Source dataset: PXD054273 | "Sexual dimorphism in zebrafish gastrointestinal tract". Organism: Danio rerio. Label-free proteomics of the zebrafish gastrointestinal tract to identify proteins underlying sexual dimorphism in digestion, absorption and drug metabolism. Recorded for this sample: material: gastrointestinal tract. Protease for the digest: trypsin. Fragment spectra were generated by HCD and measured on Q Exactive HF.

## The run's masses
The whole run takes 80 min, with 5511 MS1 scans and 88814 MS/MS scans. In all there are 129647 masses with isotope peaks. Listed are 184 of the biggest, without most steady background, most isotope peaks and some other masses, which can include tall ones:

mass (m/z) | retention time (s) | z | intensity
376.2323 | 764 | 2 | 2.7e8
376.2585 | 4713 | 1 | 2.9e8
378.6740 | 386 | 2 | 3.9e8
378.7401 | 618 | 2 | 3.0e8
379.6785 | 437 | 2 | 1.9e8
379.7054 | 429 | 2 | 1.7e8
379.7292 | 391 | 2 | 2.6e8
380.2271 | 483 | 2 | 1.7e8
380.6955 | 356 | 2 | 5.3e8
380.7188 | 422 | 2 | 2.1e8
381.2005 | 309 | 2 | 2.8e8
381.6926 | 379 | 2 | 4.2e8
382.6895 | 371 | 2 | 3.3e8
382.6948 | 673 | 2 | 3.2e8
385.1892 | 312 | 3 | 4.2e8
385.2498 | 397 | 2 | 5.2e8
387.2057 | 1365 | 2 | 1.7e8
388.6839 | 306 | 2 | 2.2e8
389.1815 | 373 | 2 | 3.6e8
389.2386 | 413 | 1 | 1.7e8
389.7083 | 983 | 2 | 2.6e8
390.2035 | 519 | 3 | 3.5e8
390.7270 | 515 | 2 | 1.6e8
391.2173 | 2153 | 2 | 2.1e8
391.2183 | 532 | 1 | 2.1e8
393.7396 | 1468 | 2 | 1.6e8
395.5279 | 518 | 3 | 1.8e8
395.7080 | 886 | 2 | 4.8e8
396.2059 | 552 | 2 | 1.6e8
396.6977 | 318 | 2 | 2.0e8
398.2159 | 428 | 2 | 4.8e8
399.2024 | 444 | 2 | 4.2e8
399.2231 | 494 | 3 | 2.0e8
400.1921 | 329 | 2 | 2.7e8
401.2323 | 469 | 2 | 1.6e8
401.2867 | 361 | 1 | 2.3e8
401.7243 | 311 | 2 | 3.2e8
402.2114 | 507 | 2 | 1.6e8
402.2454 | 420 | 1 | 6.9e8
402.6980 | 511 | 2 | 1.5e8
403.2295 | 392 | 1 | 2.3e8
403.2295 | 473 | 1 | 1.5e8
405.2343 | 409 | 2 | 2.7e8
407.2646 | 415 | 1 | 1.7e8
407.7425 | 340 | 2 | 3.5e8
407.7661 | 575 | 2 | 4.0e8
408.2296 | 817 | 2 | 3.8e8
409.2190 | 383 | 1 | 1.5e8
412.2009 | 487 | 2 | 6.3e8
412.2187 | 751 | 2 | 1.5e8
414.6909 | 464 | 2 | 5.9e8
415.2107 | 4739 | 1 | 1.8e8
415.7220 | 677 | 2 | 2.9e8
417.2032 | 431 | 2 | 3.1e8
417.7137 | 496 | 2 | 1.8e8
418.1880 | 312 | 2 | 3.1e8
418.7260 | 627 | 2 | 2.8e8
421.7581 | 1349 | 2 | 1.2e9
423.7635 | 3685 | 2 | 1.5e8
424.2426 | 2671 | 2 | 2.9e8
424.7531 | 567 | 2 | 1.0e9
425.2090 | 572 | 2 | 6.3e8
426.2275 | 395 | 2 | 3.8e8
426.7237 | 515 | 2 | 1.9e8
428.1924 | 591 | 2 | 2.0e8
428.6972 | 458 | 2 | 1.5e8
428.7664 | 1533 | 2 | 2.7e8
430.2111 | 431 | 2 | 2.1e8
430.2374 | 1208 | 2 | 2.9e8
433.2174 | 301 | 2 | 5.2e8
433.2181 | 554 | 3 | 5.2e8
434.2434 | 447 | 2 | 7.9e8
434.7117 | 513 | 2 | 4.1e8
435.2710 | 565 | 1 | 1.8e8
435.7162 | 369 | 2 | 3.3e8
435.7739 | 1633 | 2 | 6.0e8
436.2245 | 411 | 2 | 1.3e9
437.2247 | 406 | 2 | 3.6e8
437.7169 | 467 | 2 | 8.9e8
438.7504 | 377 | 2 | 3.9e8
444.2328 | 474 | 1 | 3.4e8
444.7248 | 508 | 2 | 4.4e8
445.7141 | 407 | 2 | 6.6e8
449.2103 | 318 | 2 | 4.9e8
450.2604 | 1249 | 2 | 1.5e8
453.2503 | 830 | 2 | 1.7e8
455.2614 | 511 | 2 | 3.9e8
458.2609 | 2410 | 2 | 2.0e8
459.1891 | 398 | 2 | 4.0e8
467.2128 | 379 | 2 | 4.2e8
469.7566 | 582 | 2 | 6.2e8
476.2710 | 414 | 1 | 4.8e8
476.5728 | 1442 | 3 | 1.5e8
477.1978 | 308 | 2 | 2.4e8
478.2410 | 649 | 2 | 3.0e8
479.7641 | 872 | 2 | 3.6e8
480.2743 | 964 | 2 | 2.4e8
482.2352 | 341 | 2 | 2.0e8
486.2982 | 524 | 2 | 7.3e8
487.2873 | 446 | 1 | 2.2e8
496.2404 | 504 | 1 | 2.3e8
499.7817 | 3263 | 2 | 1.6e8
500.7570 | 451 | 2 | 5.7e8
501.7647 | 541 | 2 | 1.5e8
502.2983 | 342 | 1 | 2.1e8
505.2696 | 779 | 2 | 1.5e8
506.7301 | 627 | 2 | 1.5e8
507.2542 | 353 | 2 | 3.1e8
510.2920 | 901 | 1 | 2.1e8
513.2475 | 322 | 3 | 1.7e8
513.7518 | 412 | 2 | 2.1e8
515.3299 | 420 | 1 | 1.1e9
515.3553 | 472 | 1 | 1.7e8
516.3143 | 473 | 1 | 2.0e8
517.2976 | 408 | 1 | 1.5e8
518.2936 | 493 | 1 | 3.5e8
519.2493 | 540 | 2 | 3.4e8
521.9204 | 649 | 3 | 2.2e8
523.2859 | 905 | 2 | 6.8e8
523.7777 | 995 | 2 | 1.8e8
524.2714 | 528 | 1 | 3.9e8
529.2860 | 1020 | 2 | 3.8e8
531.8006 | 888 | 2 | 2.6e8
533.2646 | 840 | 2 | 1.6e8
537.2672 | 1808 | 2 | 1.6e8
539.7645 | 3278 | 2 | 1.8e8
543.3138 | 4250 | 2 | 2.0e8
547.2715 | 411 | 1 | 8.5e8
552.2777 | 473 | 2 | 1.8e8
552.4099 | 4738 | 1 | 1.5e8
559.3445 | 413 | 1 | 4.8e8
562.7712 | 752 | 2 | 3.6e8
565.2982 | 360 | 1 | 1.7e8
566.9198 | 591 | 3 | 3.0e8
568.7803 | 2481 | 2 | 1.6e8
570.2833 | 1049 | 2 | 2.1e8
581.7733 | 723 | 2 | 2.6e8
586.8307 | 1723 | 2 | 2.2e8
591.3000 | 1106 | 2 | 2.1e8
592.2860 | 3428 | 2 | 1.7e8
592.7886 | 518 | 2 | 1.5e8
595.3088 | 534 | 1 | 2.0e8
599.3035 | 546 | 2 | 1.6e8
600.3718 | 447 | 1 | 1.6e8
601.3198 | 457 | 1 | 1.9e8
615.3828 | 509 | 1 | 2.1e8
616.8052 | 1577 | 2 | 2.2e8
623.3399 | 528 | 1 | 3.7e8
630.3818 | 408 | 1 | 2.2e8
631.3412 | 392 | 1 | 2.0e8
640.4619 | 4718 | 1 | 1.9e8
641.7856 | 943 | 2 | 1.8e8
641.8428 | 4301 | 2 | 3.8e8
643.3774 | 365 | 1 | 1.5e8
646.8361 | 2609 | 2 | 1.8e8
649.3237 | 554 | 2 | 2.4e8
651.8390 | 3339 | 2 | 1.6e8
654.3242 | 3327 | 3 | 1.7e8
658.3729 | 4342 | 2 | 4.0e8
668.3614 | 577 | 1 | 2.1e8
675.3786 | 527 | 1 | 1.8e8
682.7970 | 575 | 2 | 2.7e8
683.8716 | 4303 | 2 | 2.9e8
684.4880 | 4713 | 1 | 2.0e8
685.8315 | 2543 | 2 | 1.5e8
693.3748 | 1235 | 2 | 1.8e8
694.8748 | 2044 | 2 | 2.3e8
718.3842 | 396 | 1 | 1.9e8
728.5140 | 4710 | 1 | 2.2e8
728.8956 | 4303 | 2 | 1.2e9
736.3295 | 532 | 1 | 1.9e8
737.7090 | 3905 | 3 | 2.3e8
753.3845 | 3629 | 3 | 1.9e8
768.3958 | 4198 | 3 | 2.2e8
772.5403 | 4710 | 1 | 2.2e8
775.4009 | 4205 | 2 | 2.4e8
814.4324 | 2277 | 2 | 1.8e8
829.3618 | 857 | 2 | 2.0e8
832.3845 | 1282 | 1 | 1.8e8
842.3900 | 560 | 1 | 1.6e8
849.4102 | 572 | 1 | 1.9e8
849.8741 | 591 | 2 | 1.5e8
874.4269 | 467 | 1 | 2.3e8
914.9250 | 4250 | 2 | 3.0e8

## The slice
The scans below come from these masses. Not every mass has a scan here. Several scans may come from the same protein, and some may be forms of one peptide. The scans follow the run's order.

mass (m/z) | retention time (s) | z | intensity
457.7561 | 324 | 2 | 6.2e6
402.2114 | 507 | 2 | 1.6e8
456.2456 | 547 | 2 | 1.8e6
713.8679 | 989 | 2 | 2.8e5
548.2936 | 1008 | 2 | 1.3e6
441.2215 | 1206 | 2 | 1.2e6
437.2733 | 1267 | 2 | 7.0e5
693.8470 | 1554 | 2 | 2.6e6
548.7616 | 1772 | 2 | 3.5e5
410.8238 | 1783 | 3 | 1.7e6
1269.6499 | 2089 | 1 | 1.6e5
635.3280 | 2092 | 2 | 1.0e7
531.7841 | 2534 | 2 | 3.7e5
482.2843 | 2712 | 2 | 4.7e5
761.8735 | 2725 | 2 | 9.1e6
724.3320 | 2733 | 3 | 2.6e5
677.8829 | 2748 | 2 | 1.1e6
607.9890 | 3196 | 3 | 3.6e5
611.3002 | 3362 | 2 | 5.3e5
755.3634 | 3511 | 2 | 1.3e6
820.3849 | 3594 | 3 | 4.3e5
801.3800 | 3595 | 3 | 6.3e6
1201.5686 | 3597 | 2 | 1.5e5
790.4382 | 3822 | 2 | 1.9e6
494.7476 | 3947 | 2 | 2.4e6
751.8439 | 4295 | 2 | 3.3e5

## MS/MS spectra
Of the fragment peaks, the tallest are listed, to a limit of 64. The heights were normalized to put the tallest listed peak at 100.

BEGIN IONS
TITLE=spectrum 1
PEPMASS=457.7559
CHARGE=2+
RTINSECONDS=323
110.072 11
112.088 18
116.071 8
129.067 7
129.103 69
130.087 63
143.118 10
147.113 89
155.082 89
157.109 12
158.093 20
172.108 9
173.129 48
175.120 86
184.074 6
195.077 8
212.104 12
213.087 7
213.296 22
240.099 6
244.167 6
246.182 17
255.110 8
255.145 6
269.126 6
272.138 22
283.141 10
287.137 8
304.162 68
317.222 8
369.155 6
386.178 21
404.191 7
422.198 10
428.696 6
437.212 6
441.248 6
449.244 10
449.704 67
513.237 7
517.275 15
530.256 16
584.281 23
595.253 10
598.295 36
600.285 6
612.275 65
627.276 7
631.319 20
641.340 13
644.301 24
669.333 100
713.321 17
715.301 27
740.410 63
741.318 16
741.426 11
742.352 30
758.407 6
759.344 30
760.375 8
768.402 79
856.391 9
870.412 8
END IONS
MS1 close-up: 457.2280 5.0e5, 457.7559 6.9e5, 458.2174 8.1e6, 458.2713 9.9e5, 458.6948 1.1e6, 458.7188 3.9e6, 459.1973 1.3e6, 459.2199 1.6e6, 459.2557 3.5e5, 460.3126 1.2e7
Proposed peptide: RPQSEAVK (confident, 98%)
Peak labels: 112.088 (imm(R-NH3)), 129.103 (y1-H2O), 130.087 (y1-NH3), 147.113 (y1), 246.182 (y2), 317.222 (y3), 449.244 (prec-NH3++), 598.295 (b5), 641.340 (a6), 669.333 (b6), 740.410 (a7), 758.407 (y7), 768.402 (b7)

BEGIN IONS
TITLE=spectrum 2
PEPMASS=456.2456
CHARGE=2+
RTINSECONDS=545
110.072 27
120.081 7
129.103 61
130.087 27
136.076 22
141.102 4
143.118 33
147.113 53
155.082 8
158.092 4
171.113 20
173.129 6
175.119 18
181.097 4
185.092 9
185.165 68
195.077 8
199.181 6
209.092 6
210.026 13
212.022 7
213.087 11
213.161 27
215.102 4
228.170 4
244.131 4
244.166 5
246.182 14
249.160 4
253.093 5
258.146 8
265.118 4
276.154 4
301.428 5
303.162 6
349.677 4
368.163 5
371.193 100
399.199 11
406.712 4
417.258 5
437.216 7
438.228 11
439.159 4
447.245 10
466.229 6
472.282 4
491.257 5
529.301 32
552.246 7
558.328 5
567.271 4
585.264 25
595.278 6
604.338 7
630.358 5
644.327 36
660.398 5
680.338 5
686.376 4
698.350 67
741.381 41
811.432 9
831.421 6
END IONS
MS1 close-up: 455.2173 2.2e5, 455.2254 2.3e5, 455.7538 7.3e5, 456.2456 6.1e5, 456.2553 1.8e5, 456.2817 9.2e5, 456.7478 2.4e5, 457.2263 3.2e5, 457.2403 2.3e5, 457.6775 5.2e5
Proposed peptide: VAPDGPVEK (confident, 99%)
Peak labels: 129.103 (y1-H2O), 130.087 (y1-NH3), 143.118 (a2), 147.113 (y1), 171.113 (b2), 258.146 (y2-H2O), 276.154 (y2), 371.193 (y7++), 406.712 (y8++), 447.245 (prec-H2O++), 466.229 (int(PDGPV)), 472.282 (y4), 529.301 (y5), 595.278 (int(PDGPVE)), 644.327 (y6), 741.381 (y7)

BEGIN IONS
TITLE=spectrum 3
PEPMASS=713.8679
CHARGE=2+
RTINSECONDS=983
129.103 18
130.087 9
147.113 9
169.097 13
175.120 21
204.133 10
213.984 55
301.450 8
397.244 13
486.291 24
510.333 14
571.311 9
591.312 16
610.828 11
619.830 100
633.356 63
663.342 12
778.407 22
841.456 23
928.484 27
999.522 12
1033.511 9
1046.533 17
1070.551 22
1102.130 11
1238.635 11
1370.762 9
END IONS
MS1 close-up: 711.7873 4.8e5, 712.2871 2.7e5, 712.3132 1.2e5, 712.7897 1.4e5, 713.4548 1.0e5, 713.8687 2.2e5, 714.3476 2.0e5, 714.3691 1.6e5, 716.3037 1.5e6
Proposed peptide: TSPAAASHLESTVR (confident, 99%)
Peak labels: 169.097 (int(PA)), 175.120 (y1), 571.311 (y11++), 591.312 (y5), 610.828 (y12-H2O++), 619.830 (y12++), 663.342 (y13++), 841.456 (y7), 928.484 (y8), 999.522 (y9), 1070.551 (y10), 1238.635 (y12)

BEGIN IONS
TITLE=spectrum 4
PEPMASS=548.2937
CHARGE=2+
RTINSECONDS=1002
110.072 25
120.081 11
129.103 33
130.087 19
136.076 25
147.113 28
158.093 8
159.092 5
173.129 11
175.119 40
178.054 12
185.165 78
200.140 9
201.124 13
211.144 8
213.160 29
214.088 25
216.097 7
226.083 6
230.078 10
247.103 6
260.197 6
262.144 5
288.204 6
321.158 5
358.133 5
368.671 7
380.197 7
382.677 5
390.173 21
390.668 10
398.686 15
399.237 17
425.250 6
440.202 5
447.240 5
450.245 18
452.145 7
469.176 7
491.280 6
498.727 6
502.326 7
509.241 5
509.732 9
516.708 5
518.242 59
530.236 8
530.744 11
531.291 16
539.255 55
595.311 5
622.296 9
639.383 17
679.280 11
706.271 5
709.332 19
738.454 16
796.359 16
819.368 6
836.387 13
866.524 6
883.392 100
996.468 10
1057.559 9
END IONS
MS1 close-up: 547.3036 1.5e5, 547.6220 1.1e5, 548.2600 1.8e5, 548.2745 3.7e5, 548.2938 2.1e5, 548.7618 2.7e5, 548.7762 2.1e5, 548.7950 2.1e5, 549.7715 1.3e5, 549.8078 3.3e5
Proposed peptide: DNQVHELIK (confident, 99%)
Peak labels: 110.072 (imm(H)), 129.103 (y1-H2O), 130.087 (y1-NH3), 147.113 (y1), 230.078 (b2), 260.197 (y2), 358.133 (b3), 425.250 (y7-NH3++), 502.326 (y4), 639.383 (y5), 706.271 (b6-NH3), 738.454 (y6), 819.368 (b7-NH3), 836.387 (b7), 866.524 (y7)

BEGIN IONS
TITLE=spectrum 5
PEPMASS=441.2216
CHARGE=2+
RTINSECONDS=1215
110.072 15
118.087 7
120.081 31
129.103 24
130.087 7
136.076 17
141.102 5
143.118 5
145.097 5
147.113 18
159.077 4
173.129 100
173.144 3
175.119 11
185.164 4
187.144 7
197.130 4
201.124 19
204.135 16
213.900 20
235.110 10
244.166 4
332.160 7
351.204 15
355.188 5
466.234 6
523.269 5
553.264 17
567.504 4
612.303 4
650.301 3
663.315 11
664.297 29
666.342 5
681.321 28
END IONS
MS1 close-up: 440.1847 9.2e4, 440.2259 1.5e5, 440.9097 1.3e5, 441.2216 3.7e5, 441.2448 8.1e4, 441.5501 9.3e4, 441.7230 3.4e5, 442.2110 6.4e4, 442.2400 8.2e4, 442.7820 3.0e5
Proposed peptide: SLQSDFGK (confident, 99%)
Peak labels: 120.081 (imm(F)), 129.103 (y1-H2O), 130.087 (y1-NH3), 147.113 (y1), 173.129 (a2), 201.124 (b2), 204.135 (y2), 332.160 (y6-H2O++), 351.204 (y3), 466.234 (y4), 553.264 (y5), 663.315 (y6-H2O), 664.297 (y6-NH3), 681.321 (y6)

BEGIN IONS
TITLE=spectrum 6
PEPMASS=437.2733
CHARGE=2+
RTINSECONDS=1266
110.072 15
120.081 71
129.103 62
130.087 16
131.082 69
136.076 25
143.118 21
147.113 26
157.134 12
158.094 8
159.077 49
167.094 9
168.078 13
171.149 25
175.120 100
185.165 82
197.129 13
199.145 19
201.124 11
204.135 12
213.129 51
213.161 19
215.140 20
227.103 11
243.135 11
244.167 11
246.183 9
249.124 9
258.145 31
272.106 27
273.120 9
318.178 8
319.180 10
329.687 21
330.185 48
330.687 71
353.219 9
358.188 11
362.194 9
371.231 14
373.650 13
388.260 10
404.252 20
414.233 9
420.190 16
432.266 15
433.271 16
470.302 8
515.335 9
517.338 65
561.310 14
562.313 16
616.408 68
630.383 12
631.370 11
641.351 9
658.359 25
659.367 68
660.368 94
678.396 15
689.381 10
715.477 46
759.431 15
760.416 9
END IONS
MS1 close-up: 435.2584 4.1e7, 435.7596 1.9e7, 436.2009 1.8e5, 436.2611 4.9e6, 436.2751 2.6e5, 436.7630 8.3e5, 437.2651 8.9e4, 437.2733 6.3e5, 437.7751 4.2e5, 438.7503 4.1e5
Proposed peptide: SAVVLSAVK (confident, 99%)
Peak labels: 129.103 (y1-H2O), 130.087 (y1-NH3), 131.082 (a2), 147.113 (y1), 159.077 (b2), 246.183 (y2), 258.145 (b3), 371.231 (int(VLSA)), 404.252 (y4), 470.302 (b5), 517.338 (y5), 616.408 (y6), 715.477 (y7)

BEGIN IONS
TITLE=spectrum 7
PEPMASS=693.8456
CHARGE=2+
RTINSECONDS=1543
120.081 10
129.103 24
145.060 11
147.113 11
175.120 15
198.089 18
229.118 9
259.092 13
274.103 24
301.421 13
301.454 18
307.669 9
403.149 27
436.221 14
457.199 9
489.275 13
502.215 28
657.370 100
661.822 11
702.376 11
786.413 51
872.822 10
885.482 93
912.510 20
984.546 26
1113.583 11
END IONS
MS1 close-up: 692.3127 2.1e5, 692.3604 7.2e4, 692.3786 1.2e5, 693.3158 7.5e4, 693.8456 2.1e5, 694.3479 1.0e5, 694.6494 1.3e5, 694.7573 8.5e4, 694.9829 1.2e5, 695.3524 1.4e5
Proposed peptide: SGEEVVEPASNLR (confident, 99%)
Peak labels: 145.060 (b2), 175.120 (y1), 229.118 (int(EV)), 259.092 (int(EE)), 274.103 (b3), 403.149 (b4), 489.275 (y4), 502.215 (b5), 657.370 (y6), 786.413 (y7), 885.482 (y8), 984.546 (y9), 1113.583 (y10)

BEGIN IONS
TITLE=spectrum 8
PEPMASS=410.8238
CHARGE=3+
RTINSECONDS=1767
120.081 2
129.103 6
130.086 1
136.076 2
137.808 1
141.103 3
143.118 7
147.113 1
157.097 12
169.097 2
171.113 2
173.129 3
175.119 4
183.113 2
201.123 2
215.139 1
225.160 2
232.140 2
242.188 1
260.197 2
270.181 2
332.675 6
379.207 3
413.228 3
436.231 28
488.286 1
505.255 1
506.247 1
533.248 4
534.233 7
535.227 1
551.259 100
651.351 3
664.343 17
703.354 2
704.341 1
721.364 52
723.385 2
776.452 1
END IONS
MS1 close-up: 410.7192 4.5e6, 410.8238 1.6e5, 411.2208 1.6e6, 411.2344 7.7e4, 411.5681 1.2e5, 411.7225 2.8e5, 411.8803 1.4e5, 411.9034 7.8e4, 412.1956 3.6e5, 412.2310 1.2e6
Proposed peptide: no confident match

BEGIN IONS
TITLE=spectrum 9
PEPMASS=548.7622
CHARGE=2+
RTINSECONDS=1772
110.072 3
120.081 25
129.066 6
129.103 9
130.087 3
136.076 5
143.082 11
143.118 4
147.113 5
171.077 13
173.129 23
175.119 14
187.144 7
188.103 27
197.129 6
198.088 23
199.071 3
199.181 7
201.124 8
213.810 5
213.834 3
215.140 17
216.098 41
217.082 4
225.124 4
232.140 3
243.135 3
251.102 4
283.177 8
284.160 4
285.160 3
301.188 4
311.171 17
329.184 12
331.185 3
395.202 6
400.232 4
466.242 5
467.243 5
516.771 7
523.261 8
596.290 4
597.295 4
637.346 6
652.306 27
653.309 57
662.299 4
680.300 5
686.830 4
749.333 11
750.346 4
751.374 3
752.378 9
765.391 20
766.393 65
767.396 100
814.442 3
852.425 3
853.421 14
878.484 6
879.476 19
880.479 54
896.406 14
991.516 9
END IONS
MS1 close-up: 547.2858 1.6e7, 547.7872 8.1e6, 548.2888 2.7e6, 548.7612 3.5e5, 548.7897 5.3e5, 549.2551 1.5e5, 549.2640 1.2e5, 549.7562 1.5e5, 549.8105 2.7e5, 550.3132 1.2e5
Proposed peptide: SLFSEEAGEK (probable, 90%)
Peak labels: 120.081 (imm(F)), 129.103 (y1-H2O), 130.087 (y1-NH3), 147.113 (y1), 173.129 (a2), 201.124 (b2), 662.299 (y6), 749.333 (y7), 896.406 (y8)
Apparently also in the isolation window: NTILGEQYR (2+), giving 175.119 (y1), 216.098 (b2), 329.184 (b3), 466.242 (y3), 652.306 (y5), 765.391 (y6)

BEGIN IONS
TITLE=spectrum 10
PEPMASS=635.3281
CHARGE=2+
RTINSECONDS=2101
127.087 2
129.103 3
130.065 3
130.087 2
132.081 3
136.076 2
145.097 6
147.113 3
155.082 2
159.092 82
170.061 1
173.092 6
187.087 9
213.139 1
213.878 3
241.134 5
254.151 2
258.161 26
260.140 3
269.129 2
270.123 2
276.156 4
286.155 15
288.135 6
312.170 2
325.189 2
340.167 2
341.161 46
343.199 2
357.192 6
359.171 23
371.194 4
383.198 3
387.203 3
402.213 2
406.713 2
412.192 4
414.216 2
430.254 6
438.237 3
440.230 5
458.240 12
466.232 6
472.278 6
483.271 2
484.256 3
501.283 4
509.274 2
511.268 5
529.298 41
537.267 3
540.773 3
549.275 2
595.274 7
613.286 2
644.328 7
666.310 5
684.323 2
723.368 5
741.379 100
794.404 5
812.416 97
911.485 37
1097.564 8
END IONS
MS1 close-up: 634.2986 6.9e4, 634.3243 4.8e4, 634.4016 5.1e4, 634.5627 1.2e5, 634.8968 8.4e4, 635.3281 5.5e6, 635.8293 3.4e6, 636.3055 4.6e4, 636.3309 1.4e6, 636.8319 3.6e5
Relative to scan 2, this peptide measures about 358.16 Da heavier. Shared peaks include that scan's y1, y2, y4, y5, y6, y7, y7++ and y8++.
Proposed peptide: ATWVAPDGPVEK (confident, 99%)
Peak labels: 129.103 (y1-H2O), 130.087 (y1-NH3), 145.097 (a2), 147.113 (y1), 155.082 (b2-H2O), 159.092 (imm(W)), 173.092 (b2), 254.151 (int(GPV)), 258.161 (int(WV-CO)), 260.140 (int(TW-CO)), 270.123 (int(TW-H2O)), 276.156 (y2), 286.155 (int(WV)), 288.135 (int(TW)), 341.161 (b3-H2O), 357.192 (int(WVA)), 359.171 (b3), 371.194 (y7++), 387.203 (int(TWV)), 406.713 (y8++), 440.230 (b4-H2O), 458.240 (b4), 466.232 (int(PDGPV)), 472.278 (y4), 511.268 (b5-H2O), 529.298 (y5), 540.773 (y10-NH3++), 595.274 (int(PDGPVE)), 644.328 (y6), 723.368 (y7-H2O), 741.379 (y7), 794.404 (y8-H2O), 812.416 (y8), 911.485 (y9), 1097.564 (y10)

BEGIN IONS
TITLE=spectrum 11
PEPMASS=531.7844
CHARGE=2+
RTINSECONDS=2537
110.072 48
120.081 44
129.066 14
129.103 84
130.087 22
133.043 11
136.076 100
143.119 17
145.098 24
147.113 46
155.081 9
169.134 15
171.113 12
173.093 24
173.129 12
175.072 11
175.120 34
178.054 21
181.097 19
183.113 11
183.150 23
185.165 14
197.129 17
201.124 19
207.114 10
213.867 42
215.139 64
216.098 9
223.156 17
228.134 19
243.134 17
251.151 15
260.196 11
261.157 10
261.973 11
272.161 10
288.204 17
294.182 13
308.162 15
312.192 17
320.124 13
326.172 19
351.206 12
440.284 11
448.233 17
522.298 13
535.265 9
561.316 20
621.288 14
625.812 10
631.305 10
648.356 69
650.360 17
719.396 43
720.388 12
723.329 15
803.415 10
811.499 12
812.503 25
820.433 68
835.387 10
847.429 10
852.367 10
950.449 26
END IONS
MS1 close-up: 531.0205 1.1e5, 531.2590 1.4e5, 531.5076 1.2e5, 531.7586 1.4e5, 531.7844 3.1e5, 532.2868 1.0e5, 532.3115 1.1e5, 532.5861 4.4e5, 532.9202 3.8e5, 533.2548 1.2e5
Proposed peptide: ELTASIC[Carbamidomethyl]LR (confident, 99%)
Peak labels: 133.043 (imm(C(cam))), 175.120 (y1), 215.139 (a2), 243.134 (b2), 272.161 (int(ASI)), 288.204 (y2), 326.172 (b3-H2O), 448.233 (y3), 561.316 (y4), 648.356 (y5), 719.396 (y6), 803.415 (y7-NH3), 820.433 (y7)

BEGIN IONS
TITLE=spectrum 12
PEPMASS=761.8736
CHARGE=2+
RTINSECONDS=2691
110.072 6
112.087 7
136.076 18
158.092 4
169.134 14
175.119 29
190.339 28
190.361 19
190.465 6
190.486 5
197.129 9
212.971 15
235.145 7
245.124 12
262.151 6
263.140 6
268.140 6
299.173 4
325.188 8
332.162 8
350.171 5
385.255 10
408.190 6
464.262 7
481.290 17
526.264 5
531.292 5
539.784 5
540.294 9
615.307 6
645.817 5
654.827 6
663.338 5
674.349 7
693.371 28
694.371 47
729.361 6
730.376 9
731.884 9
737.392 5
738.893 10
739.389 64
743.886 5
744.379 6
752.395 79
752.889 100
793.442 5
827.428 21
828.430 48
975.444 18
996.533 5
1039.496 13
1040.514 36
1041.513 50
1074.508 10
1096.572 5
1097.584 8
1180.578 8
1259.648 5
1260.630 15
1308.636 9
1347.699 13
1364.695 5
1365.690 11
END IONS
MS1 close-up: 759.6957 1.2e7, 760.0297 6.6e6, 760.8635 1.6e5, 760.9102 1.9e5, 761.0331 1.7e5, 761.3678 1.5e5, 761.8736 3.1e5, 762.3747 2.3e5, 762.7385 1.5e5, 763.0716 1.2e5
Proposed peptide: VYSVVGEDSSDPLR (confident, 99%)
Peak labels: 112.087 (imm(R-NH3)), 136.076 (imm(Y)), 158.092 (y1-NH3), 175.119 (y1), 235.145 (a2), 263.140 (b2), 332.162 (b3-H2O), 350.171 (b3), 385.255 (y3), 674.349 (y6), 975.444 (y9), 1074.508 (y10)

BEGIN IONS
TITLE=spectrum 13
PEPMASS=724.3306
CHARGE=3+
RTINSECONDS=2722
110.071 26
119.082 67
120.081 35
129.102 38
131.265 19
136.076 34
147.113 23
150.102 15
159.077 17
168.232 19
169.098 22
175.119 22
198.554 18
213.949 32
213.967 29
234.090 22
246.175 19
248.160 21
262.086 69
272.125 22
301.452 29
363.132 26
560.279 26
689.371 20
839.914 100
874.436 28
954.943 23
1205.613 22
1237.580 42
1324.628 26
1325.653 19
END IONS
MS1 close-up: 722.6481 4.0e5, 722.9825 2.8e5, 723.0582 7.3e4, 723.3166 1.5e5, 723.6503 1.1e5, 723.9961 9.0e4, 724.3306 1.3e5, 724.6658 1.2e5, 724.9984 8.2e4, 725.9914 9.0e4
Proposed peptide: TC[Carbamidomethyl]TEPASVSPHEWPDDITK via the M+1 peak (probable, 90%)
Peak labels: 110.071 (imm(H)), 129.102 (y1-H2O), 147.113 (y1), 159.077 (int(AS)), 169.098 (int(PA)), 234.090 (a2), 248.160 (y2), 262.086 (b2), 363.132 (b3), 839.914 (y15++), 874.436 (y7), 954.943 (y17++), 1237.580 (y10), 1324.628 (y11)

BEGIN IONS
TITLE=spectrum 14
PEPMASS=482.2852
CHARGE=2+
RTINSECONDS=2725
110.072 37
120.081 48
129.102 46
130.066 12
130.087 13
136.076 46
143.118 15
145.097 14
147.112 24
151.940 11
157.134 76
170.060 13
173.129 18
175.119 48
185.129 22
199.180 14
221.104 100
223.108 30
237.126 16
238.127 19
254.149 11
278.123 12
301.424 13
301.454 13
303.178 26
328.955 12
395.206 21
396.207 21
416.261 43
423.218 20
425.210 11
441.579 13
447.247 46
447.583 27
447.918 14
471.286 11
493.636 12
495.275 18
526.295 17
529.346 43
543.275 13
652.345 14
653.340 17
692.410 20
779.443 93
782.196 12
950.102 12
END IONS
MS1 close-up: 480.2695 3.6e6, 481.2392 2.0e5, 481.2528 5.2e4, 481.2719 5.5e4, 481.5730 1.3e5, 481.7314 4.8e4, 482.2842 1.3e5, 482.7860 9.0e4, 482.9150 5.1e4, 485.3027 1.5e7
Proposed peptide: ALSYLIAGR (confident, 99%)
Peak labels: 136.076 (imm(Y)), 157.134 (a2), 175.119 (y1), 185.129 (b2), 254.149 (b3-H2O), 303.178 (y3), 416.261 (y4), 529.346 (y5), 692.410 (y6), 779.443 (y7)

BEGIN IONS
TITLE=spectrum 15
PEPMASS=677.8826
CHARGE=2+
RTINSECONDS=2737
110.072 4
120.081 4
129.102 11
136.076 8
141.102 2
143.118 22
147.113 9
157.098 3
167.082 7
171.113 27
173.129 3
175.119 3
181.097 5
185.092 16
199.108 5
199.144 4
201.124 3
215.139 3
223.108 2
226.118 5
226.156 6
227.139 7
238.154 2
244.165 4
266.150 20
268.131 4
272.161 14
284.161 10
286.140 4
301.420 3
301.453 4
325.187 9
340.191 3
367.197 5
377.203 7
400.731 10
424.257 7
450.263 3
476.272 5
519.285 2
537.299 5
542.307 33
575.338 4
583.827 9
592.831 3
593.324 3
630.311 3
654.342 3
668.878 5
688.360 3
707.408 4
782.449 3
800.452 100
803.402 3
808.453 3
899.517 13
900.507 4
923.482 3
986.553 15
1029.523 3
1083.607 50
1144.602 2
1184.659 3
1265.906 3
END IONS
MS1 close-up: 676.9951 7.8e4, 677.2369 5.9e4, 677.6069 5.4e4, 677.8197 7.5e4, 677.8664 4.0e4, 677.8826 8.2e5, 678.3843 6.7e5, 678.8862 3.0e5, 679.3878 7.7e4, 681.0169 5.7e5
Proposed peptide: GLTPSVPQVVTEK (confident, 99%)
Peak labels: 129.102 (y1-H2O), 143.118 (a2), 147.113 (y1), 157.098 (int(PS-CO)), 167.082 (int(PS-H2O)), 171.113 (b2), 173.129 (int(VT-CO)), 181.097 (int(TP-H2O)), 185.092 (int(PS)), 199.108 (int(TP)), 199.144 (int(VV)), 201.124 (int(VT)), 215.139 (int(LT)), 226.118 (int(PQ)), 244.165 (a3), 266.150 (int(PSV-H2O)), 268.131 (int(TPS-H2O)), 272.161 (b3), 284.161 (int(PSV)), 286.140 (int(TPS)), 325.187 (int(VPQ)), 377.203 (y3), 400.731 (y7++), 424.257 (int(VPQV)), 450.263 (y8++), 476.272 (y4), 537.299 (b6-H2O), 542.307 (y10++), 575.338 (y5), 583.827 (y11-H2O++), 592.831 (y11++), 654.342 (int(PQVVTE)), 668.878 (prec-H2O++), 782.449 (y7-H2O), 800.452 (y7), 899.517 (y8), 986.553 (y9), 1083.607 (y10), 1184.659 (y11)

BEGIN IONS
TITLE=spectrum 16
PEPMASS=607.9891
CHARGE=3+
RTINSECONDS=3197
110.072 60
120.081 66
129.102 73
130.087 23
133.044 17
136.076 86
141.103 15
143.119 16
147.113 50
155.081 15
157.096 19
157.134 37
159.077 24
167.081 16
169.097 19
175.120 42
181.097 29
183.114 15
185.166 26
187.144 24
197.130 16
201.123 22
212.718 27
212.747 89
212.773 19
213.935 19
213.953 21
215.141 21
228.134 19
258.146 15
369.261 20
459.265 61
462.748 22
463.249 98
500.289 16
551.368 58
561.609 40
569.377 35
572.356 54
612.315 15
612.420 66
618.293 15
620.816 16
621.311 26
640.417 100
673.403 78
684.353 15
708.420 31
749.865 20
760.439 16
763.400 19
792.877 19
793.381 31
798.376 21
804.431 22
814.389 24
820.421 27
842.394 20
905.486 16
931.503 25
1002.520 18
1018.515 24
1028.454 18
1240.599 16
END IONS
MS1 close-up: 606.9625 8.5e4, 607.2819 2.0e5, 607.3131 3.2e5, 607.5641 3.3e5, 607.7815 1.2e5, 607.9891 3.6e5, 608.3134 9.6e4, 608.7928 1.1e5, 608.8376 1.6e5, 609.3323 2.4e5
Proposed peptide: KQELYTGPTMTLANVR (confident, 99%)
Peak labels: 136.076 (imm(Y)), 175.120 (y1), 459.265 (y4), 572.356 (y5), 673.403 (y6), 763.400 (b6), 804.431 (y7), 820.421 (b7), 905.486 (y8), 1002.520 (y9), 1018.515 (b9)

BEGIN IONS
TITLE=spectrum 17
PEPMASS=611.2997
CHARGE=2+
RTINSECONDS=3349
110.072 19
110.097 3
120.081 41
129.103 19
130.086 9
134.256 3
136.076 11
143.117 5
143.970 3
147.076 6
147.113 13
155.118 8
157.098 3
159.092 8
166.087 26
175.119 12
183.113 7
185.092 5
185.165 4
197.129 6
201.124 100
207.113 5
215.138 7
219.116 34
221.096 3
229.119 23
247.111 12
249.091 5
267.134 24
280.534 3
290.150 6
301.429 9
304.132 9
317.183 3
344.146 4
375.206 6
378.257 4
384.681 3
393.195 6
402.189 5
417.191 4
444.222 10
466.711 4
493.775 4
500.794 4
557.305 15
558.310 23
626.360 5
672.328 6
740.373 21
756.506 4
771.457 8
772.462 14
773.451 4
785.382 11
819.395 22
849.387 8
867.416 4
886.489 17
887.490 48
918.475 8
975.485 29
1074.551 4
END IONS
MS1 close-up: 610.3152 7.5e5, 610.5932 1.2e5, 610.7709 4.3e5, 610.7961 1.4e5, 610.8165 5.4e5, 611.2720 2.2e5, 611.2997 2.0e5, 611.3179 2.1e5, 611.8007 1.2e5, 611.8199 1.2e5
Proposed peptide: M[Oxidation]VGVFDIGPDR (confident, 99%)
Peak labels: 120.081 (imm(F)), 175.119 (y1), 183.113 (b2-CH4SO), 219.116 (a2), 247.111 (b2), 290.150 (y2), 304.132 (b3), 444.222 (y4), 557.305 (y5), 672.328 (y6), 819.395 (y7), 918.475 (y8), 975.485 (y9), 1074.551 (y10)

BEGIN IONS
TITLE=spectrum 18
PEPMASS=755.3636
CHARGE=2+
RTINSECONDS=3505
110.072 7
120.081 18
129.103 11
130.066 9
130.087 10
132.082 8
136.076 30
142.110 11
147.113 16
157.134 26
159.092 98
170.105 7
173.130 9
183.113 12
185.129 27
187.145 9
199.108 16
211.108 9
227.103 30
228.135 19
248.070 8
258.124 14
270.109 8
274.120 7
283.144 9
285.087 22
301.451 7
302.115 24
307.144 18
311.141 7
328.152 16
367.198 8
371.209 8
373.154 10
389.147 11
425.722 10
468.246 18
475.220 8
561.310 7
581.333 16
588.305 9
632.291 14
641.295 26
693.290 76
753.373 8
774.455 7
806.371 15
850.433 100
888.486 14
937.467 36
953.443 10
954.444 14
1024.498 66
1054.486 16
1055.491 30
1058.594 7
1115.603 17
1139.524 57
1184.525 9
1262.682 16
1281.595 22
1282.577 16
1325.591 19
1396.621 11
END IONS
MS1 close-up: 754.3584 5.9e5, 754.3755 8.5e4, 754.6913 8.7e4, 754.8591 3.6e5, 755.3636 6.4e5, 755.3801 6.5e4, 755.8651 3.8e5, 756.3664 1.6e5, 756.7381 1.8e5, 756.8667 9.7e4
Proposed peptide: IAWDSSPGDITGYK (confident, 99%)
Peak labels: 129.103 (y1-H2O), 130.087 (y1-NH3), 136.076 (imm(Y)), 147.113 (y1), 157.134 (a2), 159.092 (imm(W)), 185.129 (b2), 258.124 (int(AW)), 270.109 (int(PGD)), 274.120 (int(WD-CO)), 302.115 (int(WD)), 367.198 (y3), 371.209 (b3), 373.154 (int(AWD)), 389.147 (int(WDS)), 425.722 (y8++), 468.246 (y4), 581.333 (y5), 753.373 (y7), 850.433 (y8), 937.467 (y9), 1024.498 (y10), 1139.524 (y11), 1325.591 (y12)
Apparently also in the isolation window: INPETFLPSSDC[Carbamidomethyl]K (2+), giving 228.135 (b2), 307.144 (y2), 693.290 (y6), 806.371 (y7), 953.443 (y8), 1054.486 (y9)

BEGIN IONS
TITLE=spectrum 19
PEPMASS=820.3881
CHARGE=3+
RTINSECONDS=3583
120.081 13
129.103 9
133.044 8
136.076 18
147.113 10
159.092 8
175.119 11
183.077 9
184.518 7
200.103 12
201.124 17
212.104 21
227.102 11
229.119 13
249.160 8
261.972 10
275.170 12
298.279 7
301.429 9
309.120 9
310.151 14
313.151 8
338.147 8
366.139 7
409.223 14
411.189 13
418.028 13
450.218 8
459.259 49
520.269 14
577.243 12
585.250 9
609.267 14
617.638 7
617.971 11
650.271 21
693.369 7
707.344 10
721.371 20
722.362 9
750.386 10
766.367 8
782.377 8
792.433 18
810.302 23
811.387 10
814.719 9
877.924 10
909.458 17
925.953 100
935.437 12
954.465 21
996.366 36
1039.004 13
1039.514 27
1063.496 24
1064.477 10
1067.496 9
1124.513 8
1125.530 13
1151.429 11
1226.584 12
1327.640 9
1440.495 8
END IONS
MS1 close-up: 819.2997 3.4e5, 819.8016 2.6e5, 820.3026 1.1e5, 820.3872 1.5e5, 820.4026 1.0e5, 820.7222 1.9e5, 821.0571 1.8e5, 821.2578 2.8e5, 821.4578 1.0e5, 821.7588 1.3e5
Proposed peptide: [Carbamidomethyl]-GPGGGPEPPTDLTTSEVTHYSFR (unlikely, 25%)
Peak labels: 120.081 (imm(F)), 136.076 (imm(Y)), 175.119 (y1), 212.104 (b2), 409.223 (y3), 411.189 (int(PPTD)), 609.267 (b7), 782.377 (y22+++), 814.719 (prec-NH3+++), 909.458 (y7), 925.953 (y16++), 935.437 (b19-H2O++), 1039.004 (y18++), 1039.514 (y18++ M+1), 1067.496 (y19++), 1124.513 (y21++), 1125.530 (y9), 1226.584 (y10), 1327.640 (y11)

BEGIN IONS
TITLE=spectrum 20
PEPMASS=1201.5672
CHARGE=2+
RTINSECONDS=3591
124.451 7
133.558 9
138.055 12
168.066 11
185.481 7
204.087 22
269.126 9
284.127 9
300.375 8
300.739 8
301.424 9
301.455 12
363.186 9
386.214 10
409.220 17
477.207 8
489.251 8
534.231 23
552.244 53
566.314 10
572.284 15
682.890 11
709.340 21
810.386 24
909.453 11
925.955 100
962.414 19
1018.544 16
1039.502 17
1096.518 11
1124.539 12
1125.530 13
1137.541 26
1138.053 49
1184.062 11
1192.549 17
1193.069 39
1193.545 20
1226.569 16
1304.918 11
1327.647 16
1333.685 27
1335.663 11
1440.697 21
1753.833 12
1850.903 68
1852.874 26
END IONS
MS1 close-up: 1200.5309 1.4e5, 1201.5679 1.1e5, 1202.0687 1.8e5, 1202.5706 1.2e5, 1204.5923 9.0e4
Proposed peptide: GPGGGPEPPTDLTTSEVTHYSFR (confident, 99%)
Peak labels: 269.126 (b4), 409.220 (y3), 534.231 (b7-H2O), 552.244 (b7), 572.284 (y4), 709.340 (y5), 810.386 (y6), 909.453 (y7), 925.955 (y16++), 962.414 (b11), 1124.539 (y21++), 1125.530 (y9), 1192.549 (prec-H2O++), 1193.069 (prec-NH3++), 1226.569 (y10), 1327.647 (y11), 1440.697 (y12), 1753.833 (y15), 1850.903 (y16)

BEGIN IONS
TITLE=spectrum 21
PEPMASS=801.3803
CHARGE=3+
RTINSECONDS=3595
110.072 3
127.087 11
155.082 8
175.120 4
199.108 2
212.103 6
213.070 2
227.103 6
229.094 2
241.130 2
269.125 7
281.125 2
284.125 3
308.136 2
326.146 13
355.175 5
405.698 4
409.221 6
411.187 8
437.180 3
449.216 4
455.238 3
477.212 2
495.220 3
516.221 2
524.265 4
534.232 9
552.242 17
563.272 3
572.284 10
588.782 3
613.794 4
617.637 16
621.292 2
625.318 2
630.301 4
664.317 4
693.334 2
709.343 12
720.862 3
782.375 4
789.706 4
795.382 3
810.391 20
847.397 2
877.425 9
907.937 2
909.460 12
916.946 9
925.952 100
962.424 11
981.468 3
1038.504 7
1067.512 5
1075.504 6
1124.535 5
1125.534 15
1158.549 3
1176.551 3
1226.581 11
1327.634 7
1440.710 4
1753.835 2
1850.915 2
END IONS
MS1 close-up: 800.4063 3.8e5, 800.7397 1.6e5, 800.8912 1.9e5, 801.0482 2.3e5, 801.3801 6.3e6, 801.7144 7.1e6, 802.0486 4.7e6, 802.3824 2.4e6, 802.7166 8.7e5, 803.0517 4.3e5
Same neutral mass as scan 20, in a different charge state and at about the same time. Recurring here: scan 20's y7, y9, y10, y11, y12, y15, y16++ and y21++.
Proposed peptide: GPGGGPEPPTDLTTSEVTHYSFR (confident, 99%)
Peak labels: 110.072 (imm(H)), 127.087 (a2), 155.082 (b2), 175.120 (y1), 199.108 (int(PT)), 212.103 (b3), 227.103 (int(PE)), 241.130 (a4), 269.125 (b4), 284.125 (int(GPE)), 308.136 (b5-H2O), 326.146 (b5), 355.175 (y5++), 405.698 (y6++), 409.221 (y3), 411.187 (int(PPTD)), 455.238 (y7++), 495.220 (int(PGGGPE)), 534.232 (b7-H2O), 552.242 (b7), 563.272 (y9++), 572.284 (y4), 613.794 (y10++), 625.318 (int(PPTDLT)), 664.317 (y11++), 709.343 (y5), 720.862 (y12++), 782.375 (y22+++), 795.382 (prec-H2O+++), 810.391 (y6), 847.397 (b10), 877.425 (y15++), 909.460 (y7), 916.946 (y16-H2O++), 925.952 (y16++), 962.424 (b11), 981.468 (y17-H2O++), 1038.504 (y8), 1067.512 (y19++), 1075.504 (b12), 1124.535 (y21++), 1125.534 (y9), 1158.549 (b13-H2O), 1176.551 (b13), 1226.581 (y10), 1327.634 (y11), 1440.710 (y12), 1753.835 (y15)

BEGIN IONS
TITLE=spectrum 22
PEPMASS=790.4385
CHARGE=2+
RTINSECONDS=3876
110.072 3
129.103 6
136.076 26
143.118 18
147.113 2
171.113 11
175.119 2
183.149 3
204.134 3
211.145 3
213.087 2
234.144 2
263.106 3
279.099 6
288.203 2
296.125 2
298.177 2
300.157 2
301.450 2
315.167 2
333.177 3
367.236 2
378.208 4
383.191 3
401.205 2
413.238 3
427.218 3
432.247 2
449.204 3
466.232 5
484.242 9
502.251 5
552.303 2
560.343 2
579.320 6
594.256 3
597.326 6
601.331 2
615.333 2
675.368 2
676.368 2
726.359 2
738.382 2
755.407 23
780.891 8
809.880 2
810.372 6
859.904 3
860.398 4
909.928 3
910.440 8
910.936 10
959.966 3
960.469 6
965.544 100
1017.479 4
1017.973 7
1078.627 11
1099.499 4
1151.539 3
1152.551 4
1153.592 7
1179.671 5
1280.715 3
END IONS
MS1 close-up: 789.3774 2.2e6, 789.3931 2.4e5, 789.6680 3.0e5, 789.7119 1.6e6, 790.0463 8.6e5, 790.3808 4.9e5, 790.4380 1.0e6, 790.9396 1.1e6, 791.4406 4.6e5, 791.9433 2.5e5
Proposed peptide: GIETTLPLPPSGELR (confident, 99%)
Peak labels: 143.118 (a2), 171.113 (b2), 175.119 (y1), 183.149 (int(LP-CO)), 211.145 (int(LP)), 288.203 (y2), 300.157 (b3), 378.208 (y7++), 383.191 (b4-H2O), 401.205 (b4), 413.238 (int(TTLP)), 484.242 (b5-H2O), 502.251 (b5), 597.326 (b6-H2O), 615.333 (b6), 738.382 (y7-NH3), 755.407 (y7), 965.544 (y9), 1078.627 (y10), 1179.671 (y11), 1280.715 (y12)
Apparently also in the isolation window: GLYDVTVGC[Carbamidomethyl]HLSC[Carbamidomethyl]LDDKVEGK (3+), giving 147.113 (y1), 204.134 (y2), 333.177 (y3), 432.247 (y4), 449.204 (b4), 560.343 (y5), 675.368 (y6)

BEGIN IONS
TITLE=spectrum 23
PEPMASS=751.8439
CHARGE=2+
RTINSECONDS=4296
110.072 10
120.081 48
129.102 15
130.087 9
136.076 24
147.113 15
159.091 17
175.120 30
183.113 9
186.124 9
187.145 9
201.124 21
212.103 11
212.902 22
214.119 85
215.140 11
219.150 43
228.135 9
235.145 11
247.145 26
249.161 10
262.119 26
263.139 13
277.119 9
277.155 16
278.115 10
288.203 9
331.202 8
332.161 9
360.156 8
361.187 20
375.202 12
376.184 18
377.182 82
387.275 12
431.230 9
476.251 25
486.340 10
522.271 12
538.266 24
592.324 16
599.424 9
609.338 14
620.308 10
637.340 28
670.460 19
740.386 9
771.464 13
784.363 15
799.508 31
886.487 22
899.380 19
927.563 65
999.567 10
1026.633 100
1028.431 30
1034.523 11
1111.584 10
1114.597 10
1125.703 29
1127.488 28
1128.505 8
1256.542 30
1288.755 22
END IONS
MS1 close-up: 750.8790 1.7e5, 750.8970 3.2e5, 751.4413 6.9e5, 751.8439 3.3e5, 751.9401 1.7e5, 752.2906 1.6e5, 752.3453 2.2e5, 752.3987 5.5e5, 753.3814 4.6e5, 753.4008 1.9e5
Proposed peptide: VFEVEDFDAFER (confident, 99%)
Peak labels: 120.081 (imm(F)), 175.120 (y1), 219.150 (a2), 247.145 (b2), 376.184 (b3), 522.271 (y4), 784.363 (y6), 899.380 (y7), 1028.431 (y8), 1127.488 (y9), 1256.542 (y10)

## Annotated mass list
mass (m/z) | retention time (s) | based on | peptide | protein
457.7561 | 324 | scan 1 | RPQSEAVK | col12a1a
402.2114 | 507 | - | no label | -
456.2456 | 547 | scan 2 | VAPDGPVEK | col12a1a
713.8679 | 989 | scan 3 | TSPAAASHLESTVR | pex16
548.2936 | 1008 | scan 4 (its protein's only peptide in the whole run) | DNQVHELIK | rhbdf1 (rests on one peptide)
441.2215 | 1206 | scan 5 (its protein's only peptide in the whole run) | SLQSDFGK | tspan34b (rests on one peptide)
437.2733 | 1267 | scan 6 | SAVVLSAVK | ap1b1
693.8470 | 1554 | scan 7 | SGEEVVEPASNLR | col12a1a
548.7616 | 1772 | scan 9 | SLFSEEAGEK | col12a1a
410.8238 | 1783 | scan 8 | no label | -
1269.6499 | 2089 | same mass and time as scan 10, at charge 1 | ATWVAPDGPVEK | col12a1a
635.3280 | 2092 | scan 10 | ATWVAPDGPVEK | col12a1a
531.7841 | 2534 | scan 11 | ELTASIC[Carbamidomethyl]LR | col12a1a
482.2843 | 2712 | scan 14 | ALSYLIAGR | pex16
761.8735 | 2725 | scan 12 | VYSVVGEDSSDPLR | col12a1a
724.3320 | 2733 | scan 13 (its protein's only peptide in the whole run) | TC[Carbamidomethyl]TEPASVSPHEWPDDITK via the M+1 peak | rhbdf1 (rests on one peptide)
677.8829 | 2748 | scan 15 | GLTPSVPQVVTEK | col12a1a
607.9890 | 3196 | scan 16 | KQELYTGPTMTLANVR | col12a1a
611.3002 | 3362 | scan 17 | M[Oxidation]VGVFDIGPDR | col12a1a
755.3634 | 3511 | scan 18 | IAWDSSPGDITGYK | col12a1a
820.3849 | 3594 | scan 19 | [Carbamidomethyl]-GPGGGPEPPTDLTTSEVTHYSFR (only a guess) | col12a1a, if the peptide is right
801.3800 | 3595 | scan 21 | GPGGGPEPPTDLTTSEVTHYSFR | col12a1a
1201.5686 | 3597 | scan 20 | GPGGGPEPPTDLTTSEVTHYSFR | col12a1a
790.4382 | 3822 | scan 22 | GIETTLPLPPSGELR | a variant or close relative of col12a1a
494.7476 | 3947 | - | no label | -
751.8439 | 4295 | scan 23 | VFEVEDFDAFER | col12a1a

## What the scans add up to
- Scans 1, 2, 7, 9, 10, 11, 12, 15, 16, 17, 18, 20, 21, 22 and 23: 14 peptides of Collagen alpha-1(XII) chain (col12a1a, A0AB32TBL0) or of its close relatives. Scan 19 may belong here too.
- Scans 3 and 14: 2 peptides of Peroxisomal membrane protein PEX16 (pex16, Q4QRH7). These scans cover residues 17-39 of its 335 residues.
- Scans 4 and 13: 2 peptides of Inactive rhomboid protein 1 (rhbdf1, Q6GMF8). These scans cover residues 484-492 and 556-574 of its 857 residues.